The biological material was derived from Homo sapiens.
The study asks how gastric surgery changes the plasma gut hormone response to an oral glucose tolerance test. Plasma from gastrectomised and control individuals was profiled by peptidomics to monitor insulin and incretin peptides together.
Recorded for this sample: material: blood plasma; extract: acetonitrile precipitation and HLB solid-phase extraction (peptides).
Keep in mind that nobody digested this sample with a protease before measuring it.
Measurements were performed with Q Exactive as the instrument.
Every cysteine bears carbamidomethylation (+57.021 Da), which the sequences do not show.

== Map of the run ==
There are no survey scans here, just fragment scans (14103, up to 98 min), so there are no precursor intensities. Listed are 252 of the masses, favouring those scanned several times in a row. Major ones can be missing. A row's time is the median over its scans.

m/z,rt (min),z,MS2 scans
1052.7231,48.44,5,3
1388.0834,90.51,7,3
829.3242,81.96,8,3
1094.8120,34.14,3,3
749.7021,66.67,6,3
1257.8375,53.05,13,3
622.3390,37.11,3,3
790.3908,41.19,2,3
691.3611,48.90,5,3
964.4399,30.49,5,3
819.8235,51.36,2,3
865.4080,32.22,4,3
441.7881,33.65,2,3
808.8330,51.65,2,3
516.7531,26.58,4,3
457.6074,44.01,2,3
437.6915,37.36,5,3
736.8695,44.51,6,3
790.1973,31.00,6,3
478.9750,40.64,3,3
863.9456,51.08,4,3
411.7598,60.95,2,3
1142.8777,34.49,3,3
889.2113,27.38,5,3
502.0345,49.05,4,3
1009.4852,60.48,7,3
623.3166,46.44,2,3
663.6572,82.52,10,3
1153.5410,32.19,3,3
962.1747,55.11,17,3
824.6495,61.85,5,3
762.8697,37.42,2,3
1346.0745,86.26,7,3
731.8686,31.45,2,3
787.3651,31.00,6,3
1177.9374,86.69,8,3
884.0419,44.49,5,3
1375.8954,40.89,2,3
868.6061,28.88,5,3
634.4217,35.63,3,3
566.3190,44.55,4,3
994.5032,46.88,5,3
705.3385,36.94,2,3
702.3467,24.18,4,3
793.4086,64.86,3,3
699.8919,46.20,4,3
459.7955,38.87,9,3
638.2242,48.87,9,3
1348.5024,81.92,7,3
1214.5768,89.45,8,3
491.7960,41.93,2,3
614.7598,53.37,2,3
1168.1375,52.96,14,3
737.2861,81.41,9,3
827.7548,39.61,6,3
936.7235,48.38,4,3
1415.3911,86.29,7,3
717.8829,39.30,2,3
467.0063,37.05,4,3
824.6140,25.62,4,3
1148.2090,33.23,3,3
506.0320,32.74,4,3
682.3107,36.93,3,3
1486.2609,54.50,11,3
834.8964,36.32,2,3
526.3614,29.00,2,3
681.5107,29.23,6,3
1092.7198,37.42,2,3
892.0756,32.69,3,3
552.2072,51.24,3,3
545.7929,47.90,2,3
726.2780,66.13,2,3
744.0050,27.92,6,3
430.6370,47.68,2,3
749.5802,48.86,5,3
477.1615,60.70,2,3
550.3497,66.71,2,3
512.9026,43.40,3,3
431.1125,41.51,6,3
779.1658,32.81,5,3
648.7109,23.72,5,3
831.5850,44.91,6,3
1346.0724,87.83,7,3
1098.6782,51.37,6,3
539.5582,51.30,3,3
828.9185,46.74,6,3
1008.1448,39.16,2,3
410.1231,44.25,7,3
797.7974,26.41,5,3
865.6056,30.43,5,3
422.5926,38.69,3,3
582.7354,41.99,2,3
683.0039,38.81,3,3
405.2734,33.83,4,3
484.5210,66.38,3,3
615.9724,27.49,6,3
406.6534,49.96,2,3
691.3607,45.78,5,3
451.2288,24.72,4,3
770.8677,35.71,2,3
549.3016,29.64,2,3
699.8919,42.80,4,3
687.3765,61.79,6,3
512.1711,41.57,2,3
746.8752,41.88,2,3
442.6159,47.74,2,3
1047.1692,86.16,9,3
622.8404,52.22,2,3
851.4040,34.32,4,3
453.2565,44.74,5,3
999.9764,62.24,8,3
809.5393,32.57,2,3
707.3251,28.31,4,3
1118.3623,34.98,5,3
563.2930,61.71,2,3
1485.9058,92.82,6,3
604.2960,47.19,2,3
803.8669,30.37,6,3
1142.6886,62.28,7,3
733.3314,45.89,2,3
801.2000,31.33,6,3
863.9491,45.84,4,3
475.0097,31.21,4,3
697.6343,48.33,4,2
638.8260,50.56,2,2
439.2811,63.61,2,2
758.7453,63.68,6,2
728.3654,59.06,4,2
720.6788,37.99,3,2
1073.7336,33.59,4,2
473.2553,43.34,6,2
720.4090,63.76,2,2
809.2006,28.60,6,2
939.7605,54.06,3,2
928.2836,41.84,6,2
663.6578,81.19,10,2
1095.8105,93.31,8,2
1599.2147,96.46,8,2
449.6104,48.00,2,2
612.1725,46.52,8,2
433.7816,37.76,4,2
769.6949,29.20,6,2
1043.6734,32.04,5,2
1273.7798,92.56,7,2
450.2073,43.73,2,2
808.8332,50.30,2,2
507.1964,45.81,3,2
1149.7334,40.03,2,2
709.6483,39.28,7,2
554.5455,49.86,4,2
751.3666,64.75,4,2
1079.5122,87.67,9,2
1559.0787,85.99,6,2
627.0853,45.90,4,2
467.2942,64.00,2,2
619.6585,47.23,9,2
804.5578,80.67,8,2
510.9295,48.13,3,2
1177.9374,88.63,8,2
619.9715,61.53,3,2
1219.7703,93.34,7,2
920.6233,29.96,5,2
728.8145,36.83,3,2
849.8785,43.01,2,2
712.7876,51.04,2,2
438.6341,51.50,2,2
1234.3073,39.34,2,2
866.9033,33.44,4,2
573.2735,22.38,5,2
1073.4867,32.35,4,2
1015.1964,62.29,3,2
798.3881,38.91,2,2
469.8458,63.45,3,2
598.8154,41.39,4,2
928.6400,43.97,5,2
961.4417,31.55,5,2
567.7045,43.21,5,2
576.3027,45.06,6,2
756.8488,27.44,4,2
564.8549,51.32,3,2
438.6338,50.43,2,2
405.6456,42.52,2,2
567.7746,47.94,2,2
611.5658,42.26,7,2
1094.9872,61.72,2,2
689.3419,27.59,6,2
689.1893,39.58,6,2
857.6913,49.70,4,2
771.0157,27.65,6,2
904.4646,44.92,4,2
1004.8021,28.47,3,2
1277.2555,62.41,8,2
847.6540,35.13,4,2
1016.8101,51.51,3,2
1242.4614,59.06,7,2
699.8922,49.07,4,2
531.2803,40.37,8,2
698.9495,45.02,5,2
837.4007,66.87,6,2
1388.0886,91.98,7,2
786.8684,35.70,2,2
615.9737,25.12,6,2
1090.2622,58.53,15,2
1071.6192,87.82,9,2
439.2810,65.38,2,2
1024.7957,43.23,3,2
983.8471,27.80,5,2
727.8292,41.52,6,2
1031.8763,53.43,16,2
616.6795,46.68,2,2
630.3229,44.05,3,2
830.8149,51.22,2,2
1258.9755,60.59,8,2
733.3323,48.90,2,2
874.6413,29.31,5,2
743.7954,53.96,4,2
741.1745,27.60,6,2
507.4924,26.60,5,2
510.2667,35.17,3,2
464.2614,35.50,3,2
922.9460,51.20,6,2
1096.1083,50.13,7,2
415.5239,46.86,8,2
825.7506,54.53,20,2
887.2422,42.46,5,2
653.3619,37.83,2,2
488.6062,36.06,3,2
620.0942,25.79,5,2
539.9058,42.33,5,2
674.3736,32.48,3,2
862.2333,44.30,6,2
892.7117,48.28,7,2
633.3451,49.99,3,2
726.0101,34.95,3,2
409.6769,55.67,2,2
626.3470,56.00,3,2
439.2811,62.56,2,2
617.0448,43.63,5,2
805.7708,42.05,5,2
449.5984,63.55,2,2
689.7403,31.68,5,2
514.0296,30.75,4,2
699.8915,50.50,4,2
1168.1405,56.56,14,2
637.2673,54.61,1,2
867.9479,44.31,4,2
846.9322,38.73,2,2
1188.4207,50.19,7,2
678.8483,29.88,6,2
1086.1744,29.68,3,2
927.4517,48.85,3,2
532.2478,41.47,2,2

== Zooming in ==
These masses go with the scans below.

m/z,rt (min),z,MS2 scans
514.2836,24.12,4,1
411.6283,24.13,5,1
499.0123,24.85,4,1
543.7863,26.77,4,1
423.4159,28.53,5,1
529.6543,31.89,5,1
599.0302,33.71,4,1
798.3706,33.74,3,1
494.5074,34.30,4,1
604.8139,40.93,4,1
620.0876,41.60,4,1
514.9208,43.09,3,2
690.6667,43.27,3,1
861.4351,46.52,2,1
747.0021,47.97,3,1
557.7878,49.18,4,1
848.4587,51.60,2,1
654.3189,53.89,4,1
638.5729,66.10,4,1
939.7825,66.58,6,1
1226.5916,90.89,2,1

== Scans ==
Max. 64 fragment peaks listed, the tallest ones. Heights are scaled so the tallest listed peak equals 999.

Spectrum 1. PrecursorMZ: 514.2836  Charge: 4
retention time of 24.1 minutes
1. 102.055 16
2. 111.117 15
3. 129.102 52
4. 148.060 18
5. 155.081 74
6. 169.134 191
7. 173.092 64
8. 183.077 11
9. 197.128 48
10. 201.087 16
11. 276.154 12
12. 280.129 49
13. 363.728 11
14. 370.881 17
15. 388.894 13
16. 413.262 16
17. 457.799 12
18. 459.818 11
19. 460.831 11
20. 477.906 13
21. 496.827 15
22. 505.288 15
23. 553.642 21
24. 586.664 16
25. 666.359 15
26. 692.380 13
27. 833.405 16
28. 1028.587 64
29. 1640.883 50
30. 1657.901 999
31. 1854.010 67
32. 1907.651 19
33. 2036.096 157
Likeliest peptide: EAPVPTKTKVAVDENKAKE, probability 90%
Ion assignments: 102.055 a1 | 148.060 y1 | 169.134 PV-28 internal | 173.092 a2 | 183.077 b2-18 | 197.128 PV internal | 201.087 b2 | 276.154 y2 | 280.129 b3-18 | 666.359 y12(2+) | 833.405 y7 | 1640.883 y15-17 | 1657.901 y15 | 1854.010 y17

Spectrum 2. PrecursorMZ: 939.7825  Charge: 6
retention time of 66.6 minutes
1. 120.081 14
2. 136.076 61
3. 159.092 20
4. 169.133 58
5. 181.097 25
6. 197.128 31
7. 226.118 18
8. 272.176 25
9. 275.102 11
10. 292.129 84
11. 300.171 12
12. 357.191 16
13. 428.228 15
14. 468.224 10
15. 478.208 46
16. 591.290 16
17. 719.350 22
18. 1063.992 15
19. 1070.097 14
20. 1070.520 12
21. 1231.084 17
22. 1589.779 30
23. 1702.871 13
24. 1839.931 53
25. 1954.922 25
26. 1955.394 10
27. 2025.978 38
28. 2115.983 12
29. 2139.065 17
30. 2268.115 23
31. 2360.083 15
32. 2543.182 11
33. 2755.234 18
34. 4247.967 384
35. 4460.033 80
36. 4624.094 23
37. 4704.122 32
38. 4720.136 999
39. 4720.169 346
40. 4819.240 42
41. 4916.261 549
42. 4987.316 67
Likeliest peptide: not identified

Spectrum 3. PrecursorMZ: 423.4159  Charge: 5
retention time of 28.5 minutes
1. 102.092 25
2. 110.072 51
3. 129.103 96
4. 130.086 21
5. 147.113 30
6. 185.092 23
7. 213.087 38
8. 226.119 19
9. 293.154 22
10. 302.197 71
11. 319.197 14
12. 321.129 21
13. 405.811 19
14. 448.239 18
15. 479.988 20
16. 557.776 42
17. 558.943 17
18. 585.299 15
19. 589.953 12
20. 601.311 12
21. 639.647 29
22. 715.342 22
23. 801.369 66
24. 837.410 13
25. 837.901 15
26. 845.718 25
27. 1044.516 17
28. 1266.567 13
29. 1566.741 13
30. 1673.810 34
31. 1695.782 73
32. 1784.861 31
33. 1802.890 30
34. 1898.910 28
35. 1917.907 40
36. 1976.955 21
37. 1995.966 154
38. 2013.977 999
Likeliest peptide: VPDKTVRWCAVSEHEATK, probability 99%
Ion assignments: 110.072 imm(H) | 129.103 y1-18 | 130.086 y1-17 | 147.113 y1 | 185.092 PD-28 internal | 213.087 PD internal | 293.154 y5(2+) | 319.197 y3 | 448.239 y4 | 585.299 y5 | 601.311 y15(3+) | 639.647 y16(3+) | 801.369 y7 | 837.410 y14(2+) | 1673.810 y14 | 1784.861 y15-17 | 1898.910 y16-18 | 1995.966 y17-18 | 2013.977 y17

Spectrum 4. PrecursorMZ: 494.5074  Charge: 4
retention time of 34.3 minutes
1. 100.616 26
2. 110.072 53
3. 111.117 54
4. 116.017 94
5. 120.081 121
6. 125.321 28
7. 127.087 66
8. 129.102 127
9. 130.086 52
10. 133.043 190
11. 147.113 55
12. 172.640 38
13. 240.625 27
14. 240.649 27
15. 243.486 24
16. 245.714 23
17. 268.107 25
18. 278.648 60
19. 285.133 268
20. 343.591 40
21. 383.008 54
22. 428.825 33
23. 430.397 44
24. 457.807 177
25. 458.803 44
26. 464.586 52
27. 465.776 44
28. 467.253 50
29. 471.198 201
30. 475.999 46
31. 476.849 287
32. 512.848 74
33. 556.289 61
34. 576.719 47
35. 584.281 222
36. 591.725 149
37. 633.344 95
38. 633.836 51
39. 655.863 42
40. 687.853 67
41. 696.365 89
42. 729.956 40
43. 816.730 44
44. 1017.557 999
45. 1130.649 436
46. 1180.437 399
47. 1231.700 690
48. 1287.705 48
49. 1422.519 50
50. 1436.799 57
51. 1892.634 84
Likeliest peptide: FHADICTLSEKERQIK, probability 99%
Ion assignments: 110.072 imm(H) | 120.081 imm(F) | 129.102 y1-18 | 130.086 y1-17 | 133.043 imm(C(cam)) | 147.113 y1 | 285.133 b2 | 464.586 y11(3+) | 465.776 y7(2+) | 471.198 b4 | 556.289 a5 | 584.281 b5 | 687.853 y11-17(2+) | 696.365 y11(2+) | 1017.557 y8 | 1130.649 y9 | 1231.700 y10

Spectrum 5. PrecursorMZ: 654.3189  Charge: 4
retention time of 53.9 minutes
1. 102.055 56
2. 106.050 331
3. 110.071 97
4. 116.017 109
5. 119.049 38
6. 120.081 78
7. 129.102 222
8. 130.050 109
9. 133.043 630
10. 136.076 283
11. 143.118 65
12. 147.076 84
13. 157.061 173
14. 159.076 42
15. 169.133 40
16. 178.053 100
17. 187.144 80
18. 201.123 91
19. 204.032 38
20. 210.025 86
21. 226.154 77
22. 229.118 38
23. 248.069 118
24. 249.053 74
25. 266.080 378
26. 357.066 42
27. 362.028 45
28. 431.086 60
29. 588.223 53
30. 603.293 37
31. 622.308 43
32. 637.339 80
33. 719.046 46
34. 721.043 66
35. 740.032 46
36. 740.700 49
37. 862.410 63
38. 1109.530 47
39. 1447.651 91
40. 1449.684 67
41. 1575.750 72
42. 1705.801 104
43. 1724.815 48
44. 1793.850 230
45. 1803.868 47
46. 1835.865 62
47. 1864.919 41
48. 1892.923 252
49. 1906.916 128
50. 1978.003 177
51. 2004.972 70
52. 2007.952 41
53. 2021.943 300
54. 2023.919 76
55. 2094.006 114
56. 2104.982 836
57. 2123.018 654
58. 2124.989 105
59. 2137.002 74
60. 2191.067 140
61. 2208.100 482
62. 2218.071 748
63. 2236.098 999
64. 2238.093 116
Likeliest peptide: ASNCFAIRHFENKFAVETLICS, probability 90%
Ion assignments: 102.055 imm(E) | 106.050 y1 | 110.071 imm(H) | 120.081 imm(F) | 133.043 imm(C(cam)) | 159.076 b2 | 201.123 VE-28 internal | 229.118 VE internal | 248.069 y2-18 | 266.080 y2 | 1447.651 b12 | 1575.750 b13 | 1705.801 b14-17 | 1793.850 b15 | 1864.919 a16 | 1892.923 b16 | 2104.982 b18-18 | 2123.018 b18 | 2208.100 a19 | 2218.071 b19-18 | 2236.098 b19

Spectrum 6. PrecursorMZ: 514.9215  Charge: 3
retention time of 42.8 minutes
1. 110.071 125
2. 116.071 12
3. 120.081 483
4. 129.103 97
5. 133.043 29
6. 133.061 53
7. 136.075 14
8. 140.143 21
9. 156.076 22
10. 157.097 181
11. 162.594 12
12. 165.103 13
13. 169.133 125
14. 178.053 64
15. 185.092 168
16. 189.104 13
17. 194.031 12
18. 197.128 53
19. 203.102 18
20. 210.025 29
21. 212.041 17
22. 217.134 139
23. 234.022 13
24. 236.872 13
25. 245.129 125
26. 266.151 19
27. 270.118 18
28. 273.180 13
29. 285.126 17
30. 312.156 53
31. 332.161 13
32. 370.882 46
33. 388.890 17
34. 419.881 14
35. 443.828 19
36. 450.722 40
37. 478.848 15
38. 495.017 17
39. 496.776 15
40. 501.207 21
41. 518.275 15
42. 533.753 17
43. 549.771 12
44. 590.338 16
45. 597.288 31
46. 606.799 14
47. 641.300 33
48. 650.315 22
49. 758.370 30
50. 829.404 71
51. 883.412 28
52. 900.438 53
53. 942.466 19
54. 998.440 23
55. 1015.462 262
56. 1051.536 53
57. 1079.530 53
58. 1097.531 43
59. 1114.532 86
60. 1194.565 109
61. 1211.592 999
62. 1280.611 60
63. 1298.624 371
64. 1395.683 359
Likeliest peptide: FPSPVDAAFRQGHN, probability 99%
Ion assignments: 110.071 imm(H) | 120.081 imm(F) | 133.061 y1 | 157.097 PS-28 internal | 169.133 PV-28 internal | 185.092 PS internal | 197.128 PV internal | 217.134 a2 | 245.129 b2 | 270.118 y2 | 312.156 PVD internal | 332.161 b3 | 450.722 y8(2+) | 597.288 y11-18(2+) | 641.300 y12-17(2+) | 758.370 y6 | 829.404 y7 | 883.412 y8-17 | 900.438 y8 | 998.440 y9-17 | 1015.462 y9 | 1097.531 y10-17 | 1114.532 y10 | 1194.565 y11-17 | 1211.592 y11 | 1280.611 y12-18 | 1298.624 y12 | 1395.683 y13

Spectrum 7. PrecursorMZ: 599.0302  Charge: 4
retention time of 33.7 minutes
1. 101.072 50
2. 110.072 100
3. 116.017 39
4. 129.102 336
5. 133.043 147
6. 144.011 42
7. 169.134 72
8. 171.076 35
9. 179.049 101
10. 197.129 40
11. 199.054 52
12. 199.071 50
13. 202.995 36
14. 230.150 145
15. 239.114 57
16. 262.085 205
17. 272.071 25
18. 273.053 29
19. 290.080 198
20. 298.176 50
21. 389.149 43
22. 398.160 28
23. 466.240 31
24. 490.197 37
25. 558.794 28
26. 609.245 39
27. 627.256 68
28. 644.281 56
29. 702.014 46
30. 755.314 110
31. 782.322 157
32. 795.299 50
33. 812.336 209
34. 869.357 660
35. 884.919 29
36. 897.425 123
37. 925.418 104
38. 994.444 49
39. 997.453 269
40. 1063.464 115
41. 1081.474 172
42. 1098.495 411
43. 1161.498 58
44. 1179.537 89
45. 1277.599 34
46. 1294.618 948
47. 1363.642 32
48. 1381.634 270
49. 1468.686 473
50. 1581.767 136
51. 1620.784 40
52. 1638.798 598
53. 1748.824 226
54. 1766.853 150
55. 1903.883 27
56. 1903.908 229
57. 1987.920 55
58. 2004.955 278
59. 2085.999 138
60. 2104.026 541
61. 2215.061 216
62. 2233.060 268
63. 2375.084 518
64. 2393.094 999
Likeliest peptide: CEVTHQGLSSPVTKSFNRGEC, probability 99%
Ion assignments: 101.072 imm(Q) | 110.072 imm(H) | 133.043 a1 | 169.134 PV-28 internal | 179.049 y1 | 197.129 PV internal | 230.150 TK internal | 239.114 TH internal | 262.085 a2 | 272.071 b2-18 | 290.080 b2 | 298.176 PVT internal | 389.149 b3 | 398.160 b7-17(2+) | 466.240 VTHQ internal | 490.197 b4 | 609.245 b5-18 | 627.256 b5 | 702.014 y19(3+) | 755.314 b6 | 782.322 y6 | 812.336 b7 | 869.357 y7 | 897.425 a8 | 925.418 b8 | 994.444 b9-18 | 997.453 y8 | 1081.474 b10-18 | 1098.495 y9 | 1277.599 b12-18 | 1294.618 y11 | 1363.642 y12-18 | 1468.686 y13 | 1581.767 y14 | 1620.784 y15-18 | 1638.798 y15 | 1748.824 y16-18 | 1766.853 y16 | 1903.908 y17 | 1987.920 y18-17 | 2004.955 y18 | 2085.999 b19 | 2104.026 y19 | 2215.061 b20 | 2233.060 y20 | 2393.094 p

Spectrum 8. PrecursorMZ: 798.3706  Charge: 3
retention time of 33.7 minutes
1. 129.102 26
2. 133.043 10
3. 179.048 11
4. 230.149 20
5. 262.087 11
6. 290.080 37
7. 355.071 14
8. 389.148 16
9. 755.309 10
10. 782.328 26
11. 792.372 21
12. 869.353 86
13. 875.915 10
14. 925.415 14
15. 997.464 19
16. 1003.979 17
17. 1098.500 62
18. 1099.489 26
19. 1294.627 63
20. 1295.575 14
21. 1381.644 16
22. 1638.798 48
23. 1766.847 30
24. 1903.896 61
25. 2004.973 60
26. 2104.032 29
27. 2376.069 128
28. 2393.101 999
Same neutral mass as scan 7, in a different charge state and at about the same time. Shared peaks include scan 7's y8, y9, y11, y15, y16, y17, y18 and y19.
Likeliest peptide: CEVTHQGLSSPVTKSFNRGEC, probability 99%
Ion assignments: 133.043 a1 | 179.048 y1 | 262.087 a2 | 290.080 b2 | 389.148 b3 | 755.309 b6 | 782.328 y6 | 792.372 p-18(3+) | 869.353 y7 | 925.415 b8 | 997.464 y8 | 1098.500 y9 | 1099.489 b10 | 1294.627 y11 | 1381.644 y12 | 1638.798 y15 | 1766.847 y16 | 1903.896 y17 | 2004.973 y18 | 2104.032 y19 | 2393.101 p

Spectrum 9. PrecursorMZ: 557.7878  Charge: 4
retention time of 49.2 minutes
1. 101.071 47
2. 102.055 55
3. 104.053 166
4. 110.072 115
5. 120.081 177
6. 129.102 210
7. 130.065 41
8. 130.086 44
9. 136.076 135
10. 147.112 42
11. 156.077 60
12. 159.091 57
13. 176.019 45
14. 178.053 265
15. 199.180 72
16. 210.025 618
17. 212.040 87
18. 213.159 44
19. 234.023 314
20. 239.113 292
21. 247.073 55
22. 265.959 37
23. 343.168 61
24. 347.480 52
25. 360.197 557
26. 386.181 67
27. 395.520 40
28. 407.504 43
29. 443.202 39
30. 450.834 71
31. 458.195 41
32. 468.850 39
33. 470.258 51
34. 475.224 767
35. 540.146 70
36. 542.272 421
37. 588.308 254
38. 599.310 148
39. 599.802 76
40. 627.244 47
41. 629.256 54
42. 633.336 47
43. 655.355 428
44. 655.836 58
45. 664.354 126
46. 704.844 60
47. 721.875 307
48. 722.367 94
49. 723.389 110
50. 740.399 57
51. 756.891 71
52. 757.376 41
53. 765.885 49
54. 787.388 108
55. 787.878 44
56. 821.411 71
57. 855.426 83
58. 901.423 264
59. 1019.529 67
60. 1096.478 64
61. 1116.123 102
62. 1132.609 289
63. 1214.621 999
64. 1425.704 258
Likeliest peptide: THFGVLMDLPRSASQLDARN, probability 99%
Ion assignments: 101.071 imm(Q) | 104.053 imm(M) | 110.072 imm(H) | 120.081 imm(F) | 213.159 VL internal | 239.113 b2 | 247.073 MD internal | 343.168 y3-17 | 360.197 y3 | 386.181 b3 | 443.202 b4 | 458.195 y4-17 | 475.224 y4 | 542.272 b5 | 588.308 y5 | 655.355 b6 | 655.836 y12-17(2+) | 664.354 y12(2+) | 721.875 y13(2+) | 756.891 b14(2+) | 787.388 y14(2+) | 901.423 b8 | 1214.621 y11

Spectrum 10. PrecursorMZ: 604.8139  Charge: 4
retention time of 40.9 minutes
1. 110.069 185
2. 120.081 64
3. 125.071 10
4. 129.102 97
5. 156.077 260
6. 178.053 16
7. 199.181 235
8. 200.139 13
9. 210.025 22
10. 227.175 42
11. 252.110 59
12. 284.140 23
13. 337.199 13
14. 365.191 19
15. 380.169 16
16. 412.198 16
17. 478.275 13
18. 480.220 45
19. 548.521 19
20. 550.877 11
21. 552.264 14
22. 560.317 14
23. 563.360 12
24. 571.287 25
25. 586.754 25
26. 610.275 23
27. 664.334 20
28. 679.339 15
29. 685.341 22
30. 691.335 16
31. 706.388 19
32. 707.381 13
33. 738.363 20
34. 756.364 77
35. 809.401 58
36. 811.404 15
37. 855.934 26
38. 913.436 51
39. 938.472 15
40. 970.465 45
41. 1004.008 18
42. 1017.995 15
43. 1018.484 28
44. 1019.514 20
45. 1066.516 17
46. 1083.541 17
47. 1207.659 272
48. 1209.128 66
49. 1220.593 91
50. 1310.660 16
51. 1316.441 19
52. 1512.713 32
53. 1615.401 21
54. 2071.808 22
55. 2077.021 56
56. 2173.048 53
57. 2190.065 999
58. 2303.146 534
Likeliest peptide: ILGGHLDAKGSFPWQAKMVSHH, probability 99%
Ion assignments: 110.069 imm(H) | 120.081 imm(F) | 156.077 y1 | 199.181 a2 | 200.139 AK internal | 227.175 b2 | 252.110 GGH internal | 284.140 PW internal | 365.191 LGGH internal | 380.169 y3 | 412.198 PWQ internal | 478.275 b5 | 610.275 y5 | 706.388 b7 | 738.363 y6 | 756.364 y13(2+) | 809.401 y7 | 811.404 y14-18(2+) | 855.934 y15(2+) | 913.436 y16(2+) | 1220.593 y10 | 2173.048 y20-17 | 2190.065 y20 | 2303.146 y21

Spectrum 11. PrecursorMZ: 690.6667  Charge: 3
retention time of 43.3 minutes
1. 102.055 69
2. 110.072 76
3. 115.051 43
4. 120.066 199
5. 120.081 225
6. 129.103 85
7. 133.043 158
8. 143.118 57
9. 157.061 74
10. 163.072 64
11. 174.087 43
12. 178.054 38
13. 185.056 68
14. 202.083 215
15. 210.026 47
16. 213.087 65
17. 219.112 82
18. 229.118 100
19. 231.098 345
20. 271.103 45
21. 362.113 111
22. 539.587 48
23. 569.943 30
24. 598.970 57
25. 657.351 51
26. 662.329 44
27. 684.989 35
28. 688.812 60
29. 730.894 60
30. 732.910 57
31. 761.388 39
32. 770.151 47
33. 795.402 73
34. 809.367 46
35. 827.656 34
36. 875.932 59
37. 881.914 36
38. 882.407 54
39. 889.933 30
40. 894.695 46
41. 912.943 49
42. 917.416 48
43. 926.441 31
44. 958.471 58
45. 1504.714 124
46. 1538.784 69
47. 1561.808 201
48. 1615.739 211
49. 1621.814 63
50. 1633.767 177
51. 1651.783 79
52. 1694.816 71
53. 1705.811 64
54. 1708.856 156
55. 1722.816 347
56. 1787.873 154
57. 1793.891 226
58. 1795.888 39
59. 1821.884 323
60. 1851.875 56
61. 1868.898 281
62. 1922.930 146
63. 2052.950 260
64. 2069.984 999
Likeliest peptide: SNCFAIRHFENKFAVET, probability 99%
Ion assignments: 102.055 y1-18 | 110.072 imm(H) | 120.066 y1 | 120.081 imm(F) | 133.043 imm(C(cam)) | 174.087 a2 | 185.056 b2-17 | 202.083 b2 | 219.112 FA internal | 229.118 VE internal | 231.098 y2-18 | 362.113 b3 | 684.989 p-17(3+) | 688.812 b11(2+) | 926.441 y15-17(2+) | 1504.714 b12 | 1561.808 y13 | 1633.767 b13-18 | 1651.783 b13 | 1694.816 a14 | 1722.816 b14 | 1793.891 a15 | 1821.884 b15 | 1851.875 y15-17 | 1868.898 y15 | 2069.984 p

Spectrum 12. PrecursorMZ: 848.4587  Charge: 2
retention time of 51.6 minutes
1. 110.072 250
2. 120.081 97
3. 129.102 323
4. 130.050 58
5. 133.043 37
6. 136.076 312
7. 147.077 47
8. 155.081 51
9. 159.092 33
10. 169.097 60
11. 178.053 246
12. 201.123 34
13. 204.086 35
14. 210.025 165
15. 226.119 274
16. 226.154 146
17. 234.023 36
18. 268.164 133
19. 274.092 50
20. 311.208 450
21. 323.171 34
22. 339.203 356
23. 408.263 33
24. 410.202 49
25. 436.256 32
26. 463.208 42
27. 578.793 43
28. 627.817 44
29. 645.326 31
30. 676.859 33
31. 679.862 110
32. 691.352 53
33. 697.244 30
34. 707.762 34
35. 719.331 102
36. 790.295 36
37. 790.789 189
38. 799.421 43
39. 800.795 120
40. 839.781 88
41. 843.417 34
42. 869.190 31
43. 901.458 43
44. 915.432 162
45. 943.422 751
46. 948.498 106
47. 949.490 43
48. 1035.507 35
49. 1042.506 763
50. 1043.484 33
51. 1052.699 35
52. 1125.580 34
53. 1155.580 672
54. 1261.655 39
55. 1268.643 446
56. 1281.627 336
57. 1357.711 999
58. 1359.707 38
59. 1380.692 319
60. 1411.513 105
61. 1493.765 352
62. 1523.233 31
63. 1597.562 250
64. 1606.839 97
Likeliest peptide: APGLPPAGSPPDSHVLLA, probability 98%
Ion assignments: 110.072 imm(H) | 169.097 b2 | 226.119 b3 | 268.164 PGL internal | 311.208 a4 | 323.171 PPAG internal | 339.203 b4 | 408.263 a5 | 410.202 PPAGS internal | 436.256 b5 | 1281.627 b14 | 1357.711 y14 | 1380.692 b15 | 1493.765 b16

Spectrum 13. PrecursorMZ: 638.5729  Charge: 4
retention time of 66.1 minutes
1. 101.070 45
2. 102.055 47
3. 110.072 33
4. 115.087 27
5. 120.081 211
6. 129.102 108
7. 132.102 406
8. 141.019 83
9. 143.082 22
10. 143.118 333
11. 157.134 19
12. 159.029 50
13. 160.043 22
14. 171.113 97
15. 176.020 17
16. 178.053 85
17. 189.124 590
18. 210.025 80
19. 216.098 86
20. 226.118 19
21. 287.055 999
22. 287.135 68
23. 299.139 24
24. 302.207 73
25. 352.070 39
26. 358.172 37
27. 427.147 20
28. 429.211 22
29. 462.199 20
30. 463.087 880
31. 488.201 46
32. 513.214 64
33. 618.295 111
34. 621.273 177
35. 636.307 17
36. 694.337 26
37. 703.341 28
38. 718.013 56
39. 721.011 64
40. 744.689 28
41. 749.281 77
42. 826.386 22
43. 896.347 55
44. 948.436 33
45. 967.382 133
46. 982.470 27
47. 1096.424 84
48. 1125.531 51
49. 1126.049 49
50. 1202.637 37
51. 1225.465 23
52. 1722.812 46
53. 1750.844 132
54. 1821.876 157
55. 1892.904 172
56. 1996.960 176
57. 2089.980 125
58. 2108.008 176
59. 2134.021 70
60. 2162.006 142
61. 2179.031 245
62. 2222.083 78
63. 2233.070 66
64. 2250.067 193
Likeliest peptide: DDKETCFAEEGKKLVAASQAALGL, probability 99%
Ion assignments: 101.070 imm(Q) | 102.055 imm(E) | 115.087 AA-28 internal | 120.081 imm(F) | 132.102 y1 | 143.082 AA internal | 171.113 y2-18 | 189.124 y2 | 216.098 SQ internal | 287.135 ASQ internal | 302.207 y3 | 358.172 AASQ internal | 488.201 b4 | 703.341 b19(3+) | 749.281 b6 | 826.386 b14(2+) | 896.347 b7 | 967.382 b8 | 1096.424 b9 | 1125.531 b21(2+) | 1225.465 b10 | 1750.844 b15 | 1821.876 b16 | 1892.904 b17 | 2089.980 b19-18 | 2108.008 b19 | 2162.006 b20-17 | 2179.031 b20 | 2222.083 a21 | 2233.070 b21-17 | 2250.067 b21

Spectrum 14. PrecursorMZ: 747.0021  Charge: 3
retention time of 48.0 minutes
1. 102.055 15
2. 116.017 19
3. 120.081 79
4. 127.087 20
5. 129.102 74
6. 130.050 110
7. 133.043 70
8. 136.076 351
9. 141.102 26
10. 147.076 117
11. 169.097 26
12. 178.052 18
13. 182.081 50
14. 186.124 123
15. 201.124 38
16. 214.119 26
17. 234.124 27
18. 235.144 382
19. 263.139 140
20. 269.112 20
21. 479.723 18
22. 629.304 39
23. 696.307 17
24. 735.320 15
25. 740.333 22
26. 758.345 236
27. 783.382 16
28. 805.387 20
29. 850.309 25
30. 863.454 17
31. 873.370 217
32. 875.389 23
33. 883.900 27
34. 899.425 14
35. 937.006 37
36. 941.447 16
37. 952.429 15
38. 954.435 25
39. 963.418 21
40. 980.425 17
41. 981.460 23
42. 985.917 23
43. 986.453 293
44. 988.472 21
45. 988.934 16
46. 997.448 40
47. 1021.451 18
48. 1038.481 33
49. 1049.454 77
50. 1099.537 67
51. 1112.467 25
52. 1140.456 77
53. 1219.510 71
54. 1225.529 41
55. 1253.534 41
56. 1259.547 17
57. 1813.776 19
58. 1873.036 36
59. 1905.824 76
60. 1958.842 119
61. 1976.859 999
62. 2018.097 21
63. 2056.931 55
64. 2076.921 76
Likeliest peptide: YVATRDNCCILDERFGSY, probability 99%
Ion assignments: 102.055 imm(E) | 120.081 imm(F) | 133.043 imm(C(cam)) | 136.076 imm(Y) | 182.081 y1 | 235.144 a2 | 263.139 b2 | 269.112 y2 | 629.304 y5 | 740.333 y6-18 | 758.345 y6 | 873.370 y7 | 875.389 b14-17(2+) | 883.900 b14(2+) | 952.429 a8 | 980.425 b8 | 986.453 y8 | 988.934 y16(2+) | 1099.537 y9 | 1112.467 a9 | 1140.456 b9 | 1253.534 b10 | 1905.824 y15 | 1958.842 y16-18 | 1976.859 y16

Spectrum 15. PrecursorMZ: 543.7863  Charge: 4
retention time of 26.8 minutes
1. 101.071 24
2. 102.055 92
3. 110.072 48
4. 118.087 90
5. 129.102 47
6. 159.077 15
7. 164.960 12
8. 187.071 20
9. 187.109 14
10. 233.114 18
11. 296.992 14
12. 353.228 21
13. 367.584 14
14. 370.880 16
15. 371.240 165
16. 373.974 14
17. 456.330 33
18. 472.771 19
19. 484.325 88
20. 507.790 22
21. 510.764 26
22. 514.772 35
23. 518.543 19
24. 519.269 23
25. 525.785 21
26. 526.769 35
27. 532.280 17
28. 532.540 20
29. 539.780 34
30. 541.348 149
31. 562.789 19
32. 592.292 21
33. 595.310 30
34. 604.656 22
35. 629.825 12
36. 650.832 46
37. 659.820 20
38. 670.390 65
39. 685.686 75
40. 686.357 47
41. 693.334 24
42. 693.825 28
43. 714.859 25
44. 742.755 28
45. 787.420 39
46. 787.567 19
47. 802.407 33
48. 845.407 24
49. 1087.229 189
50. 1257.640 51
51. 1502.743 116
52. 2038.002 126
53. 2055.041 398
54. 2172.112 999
Likeliest peptide: unknown

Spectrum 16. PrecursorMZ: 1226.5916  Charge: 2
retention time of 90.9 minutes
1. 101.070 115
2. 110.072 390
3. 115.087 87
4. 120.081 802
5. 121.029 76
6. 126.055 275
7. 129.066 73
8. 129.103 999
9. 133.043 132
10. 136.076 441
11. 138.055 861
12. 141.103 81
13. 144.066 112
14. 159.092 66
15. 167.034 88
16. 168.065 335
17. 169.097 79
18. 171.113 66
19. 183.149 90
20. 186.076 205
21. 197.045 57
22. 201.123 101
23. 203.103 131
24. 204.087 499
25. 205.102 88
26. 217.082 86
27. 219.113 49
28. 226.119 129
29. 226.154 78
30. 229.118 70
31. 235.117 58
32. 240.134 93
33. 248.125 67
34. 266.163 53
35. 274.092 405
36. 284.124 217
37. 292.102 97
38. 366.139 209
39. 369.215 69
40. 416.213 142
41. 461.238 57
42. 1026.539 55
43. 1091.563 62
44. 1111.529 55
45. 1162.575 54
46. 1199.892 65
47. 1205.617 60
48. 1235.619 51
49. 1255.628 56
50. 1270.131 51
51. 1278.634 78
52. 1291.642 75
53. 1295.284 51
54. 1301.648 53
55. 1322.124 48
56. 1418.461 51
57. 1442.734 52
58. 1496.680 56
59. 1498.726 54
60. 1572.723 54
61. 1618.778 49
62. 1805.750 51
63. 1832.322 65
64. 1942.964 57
Likeliest peptide: no peptide assigned

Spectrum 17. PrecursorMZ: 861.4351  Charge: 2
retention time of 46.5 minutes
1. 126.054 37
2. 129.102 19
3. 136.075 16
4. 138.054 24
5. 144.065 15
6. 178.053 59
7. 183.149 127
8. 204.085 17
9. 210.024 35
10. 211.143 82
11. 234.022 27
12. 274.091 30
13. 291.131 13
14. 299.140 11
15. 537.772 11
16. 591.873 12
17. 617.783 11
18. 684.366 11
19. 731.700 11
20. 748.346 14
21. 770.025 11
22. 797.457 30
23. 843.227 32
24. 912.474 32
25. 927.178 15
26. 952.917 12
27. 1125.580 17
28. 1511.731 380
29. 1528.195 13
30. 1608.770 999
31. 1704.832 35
Likeliest peptide: LPPCENVDLQRPNGL, probability 90%
Ion assignments: 183.149 a2 | 211.143 b2 | 684.366 y6 | 797.457 y7 | 912.474 y8 | 1125.580 y10 | 1511.731 y13 | 1608.770 y14

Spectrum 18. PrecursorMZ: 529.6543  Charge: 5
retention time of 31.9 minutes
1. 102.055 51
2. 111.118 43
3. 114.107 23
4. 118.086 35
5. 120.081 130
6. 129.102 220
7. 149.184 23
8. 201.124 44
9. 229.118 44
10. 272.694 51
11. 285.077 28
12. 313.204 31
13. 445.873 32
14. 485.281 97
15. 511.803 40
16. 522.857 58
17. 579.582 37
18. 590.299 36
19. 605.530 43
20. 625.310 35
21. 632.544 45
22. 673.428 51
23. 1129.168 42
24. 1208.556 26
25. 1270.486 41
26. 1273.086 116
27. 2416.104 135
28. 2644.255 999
Likeliest peptide: VEKCCKADDKETCFAEEGKKLV, probability 60%
Ion assignments: 102.055 imm(E) | 118.086 y1 | 120.081 imm(F) | 201.124 a2 | 229.118 b2 | 272.694 y5(2+) | 673.428 y6 | 1208.556 y20(2+) | 1273.086 y21(2+) | 2416.104 y20

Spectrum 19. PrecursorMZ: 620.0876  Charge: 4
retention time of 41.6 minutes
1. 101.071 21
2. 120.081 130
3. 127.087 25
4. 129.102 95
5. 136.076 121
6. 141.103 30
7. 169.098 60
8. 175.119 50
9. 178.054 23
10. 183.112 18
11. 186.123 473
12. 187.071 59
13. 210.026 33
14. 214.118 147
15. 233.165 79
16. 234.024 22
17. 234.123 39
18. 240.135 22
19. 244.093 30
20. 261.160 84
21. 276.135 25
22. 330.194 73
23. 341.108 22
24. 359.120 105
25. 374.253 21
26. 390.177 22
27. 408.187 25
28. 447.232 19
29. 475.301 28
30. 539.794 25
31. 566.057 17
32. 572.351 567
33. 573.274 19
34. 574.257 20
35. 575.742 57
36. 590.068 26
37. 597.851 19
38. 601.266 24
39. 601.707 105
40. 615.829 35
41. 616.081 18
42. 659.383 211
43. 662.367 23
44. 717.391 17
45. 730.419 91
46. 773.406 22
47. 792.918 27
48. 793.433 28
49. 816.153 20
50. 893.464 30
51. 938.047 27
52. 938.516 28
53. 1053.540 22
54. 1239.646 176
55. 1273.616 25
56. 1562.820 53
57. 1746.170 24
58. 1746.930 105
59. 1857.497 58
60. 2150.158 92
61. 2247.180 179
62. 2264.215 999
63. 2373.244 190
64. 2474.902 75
Likeliest peptide: NVNFQKAINEKLGQYASPTAKR, probability 99%
Ion assignments: 101.071 imm(Q) | 120.081 imm(F) | 136.076 imm(Y) | 175.119 y1 | 186.123 a2 | 214.118 b2 | 244.093 NE internal | 276.135 FQ internal | 330.194 y6(2+) | 374.253 y3 | 390.177 NFQ internal | 475.301 y4 | 539.794 y10(2+) | 572.351 y5 | 615.829 p-17(4+) | 616.081 p-17(4+) iso1 | 659.383 y6 | 717.391 y19(3+) | 730.419 y7 | 773.406 y14-17(2+) | 792.918 b14(2+) | 1562.820 y14 | 1746.930 y16 | 2150.158 y19 | 2247.180 y20-17 | 2264.215 y20

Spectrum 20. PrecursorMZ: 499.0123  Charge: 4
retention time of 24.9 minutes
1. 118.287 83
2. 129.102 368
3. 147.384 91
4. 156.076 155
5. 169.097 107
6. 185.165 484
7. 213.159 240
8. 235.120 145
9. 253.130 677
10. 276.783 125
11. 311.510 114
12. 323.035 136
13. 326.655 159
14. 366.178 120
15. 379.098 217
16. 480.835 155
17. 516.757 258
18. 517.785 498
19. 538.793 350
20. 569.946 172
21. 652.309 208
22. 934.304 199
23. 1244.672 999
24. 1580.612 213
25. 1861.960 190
Likeliest peptide: LVSSKPQAHGAPAPPSGSAPH, probability 90%
Ion assignments: 156.076 y1 | 169.097 AP internal | 185.165 a2 | 213.159 b2 | 235.120 y2-18 | 253.130 y2 | 326.655 y7(2+) | 366.178 y8-18(2+) | 538.793 b11(2+) | 652.309 y7 | 1244.672 b13

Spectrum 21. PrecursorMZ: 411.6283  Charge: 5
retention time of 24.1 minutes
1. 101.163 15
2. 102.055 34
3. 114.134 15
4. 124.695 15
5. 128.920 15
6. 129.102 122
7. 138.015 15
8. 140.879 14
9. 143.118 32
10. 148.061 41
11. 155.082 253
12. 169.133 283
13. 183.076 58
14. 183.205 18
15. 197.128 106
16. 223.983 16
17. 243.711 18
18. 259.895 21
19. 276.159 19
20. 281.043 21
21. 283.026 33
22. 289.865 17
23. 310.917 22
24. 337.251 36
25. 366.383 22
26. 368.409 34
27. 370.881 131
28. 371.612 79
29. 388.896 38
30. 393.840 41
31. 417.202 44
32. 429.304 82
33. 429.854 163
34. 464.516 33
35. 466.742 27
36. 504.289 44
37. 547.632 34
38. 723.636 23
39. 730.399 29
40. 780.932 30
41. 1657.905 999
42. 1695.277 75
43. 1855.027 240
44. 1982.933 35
Same neutral mass as scan 1, in a different charge state and at about the same time. The peaks in common include scan 1's y1, y2 and y15.
Likeliest peptide: EAPVPTKTKVAVDENKAKE, probability 90%
Ion assignments: 102.055 a1 | 148.061 y1 | 183.076 b2-18 | 276.159 y2 | 371.612 y17(5+) | 417.202 y7(2+) | 466.742 y8(2+) | 730.399 y13(2+) | 780.932 y14(2+) | 1657.905 y15

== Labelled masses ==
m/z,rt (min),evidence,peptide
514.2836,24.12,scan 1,EAPVPTKTKVAVDENKAKE
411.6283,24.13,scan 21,EAPVPTKTKVAVDENKAKE
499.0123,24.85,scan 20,LVSSKPQAHGAPAPPSGSAPH
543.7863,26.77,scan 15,no label
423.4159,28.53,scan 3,VPDKTVRWCAVSEHEATK
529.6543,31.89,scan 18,VEKCCKADDKETCFAEEGKKLV (uncertain)
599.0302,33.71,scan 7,CEVTHQGLSSPVTKSFNRGEC
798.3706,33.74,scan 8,CEVTHQGLSSPVTKSFNRGEC
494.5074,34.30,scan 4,FHADICTLSEKERQIK
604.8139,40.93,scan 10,ILGGHLDAKGSFPWQAKMVSHH
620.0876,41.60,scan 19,NVNFQKAINEKLGQYASPTAKR
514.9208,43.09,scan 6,FPSPVDAAFRQGHN
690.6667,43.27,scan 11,SNCFAIRHFENKFAVET
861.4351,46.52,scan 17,LPPCENVDLQRPNGL
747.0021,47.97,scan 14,YVATRDNCCILDERFGSY
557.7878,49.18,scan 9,THFGVLMDLPRSASQLDARN
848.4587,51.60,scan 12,APGLPPAGSPPDSHVLLA
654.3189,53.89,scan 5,ASNCFAIRHFENKFAVETLICS
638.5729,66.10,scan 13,DDKETCFAEEGKKLVAASQAALGL
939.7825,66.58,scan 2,no label
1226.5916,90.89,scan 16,no label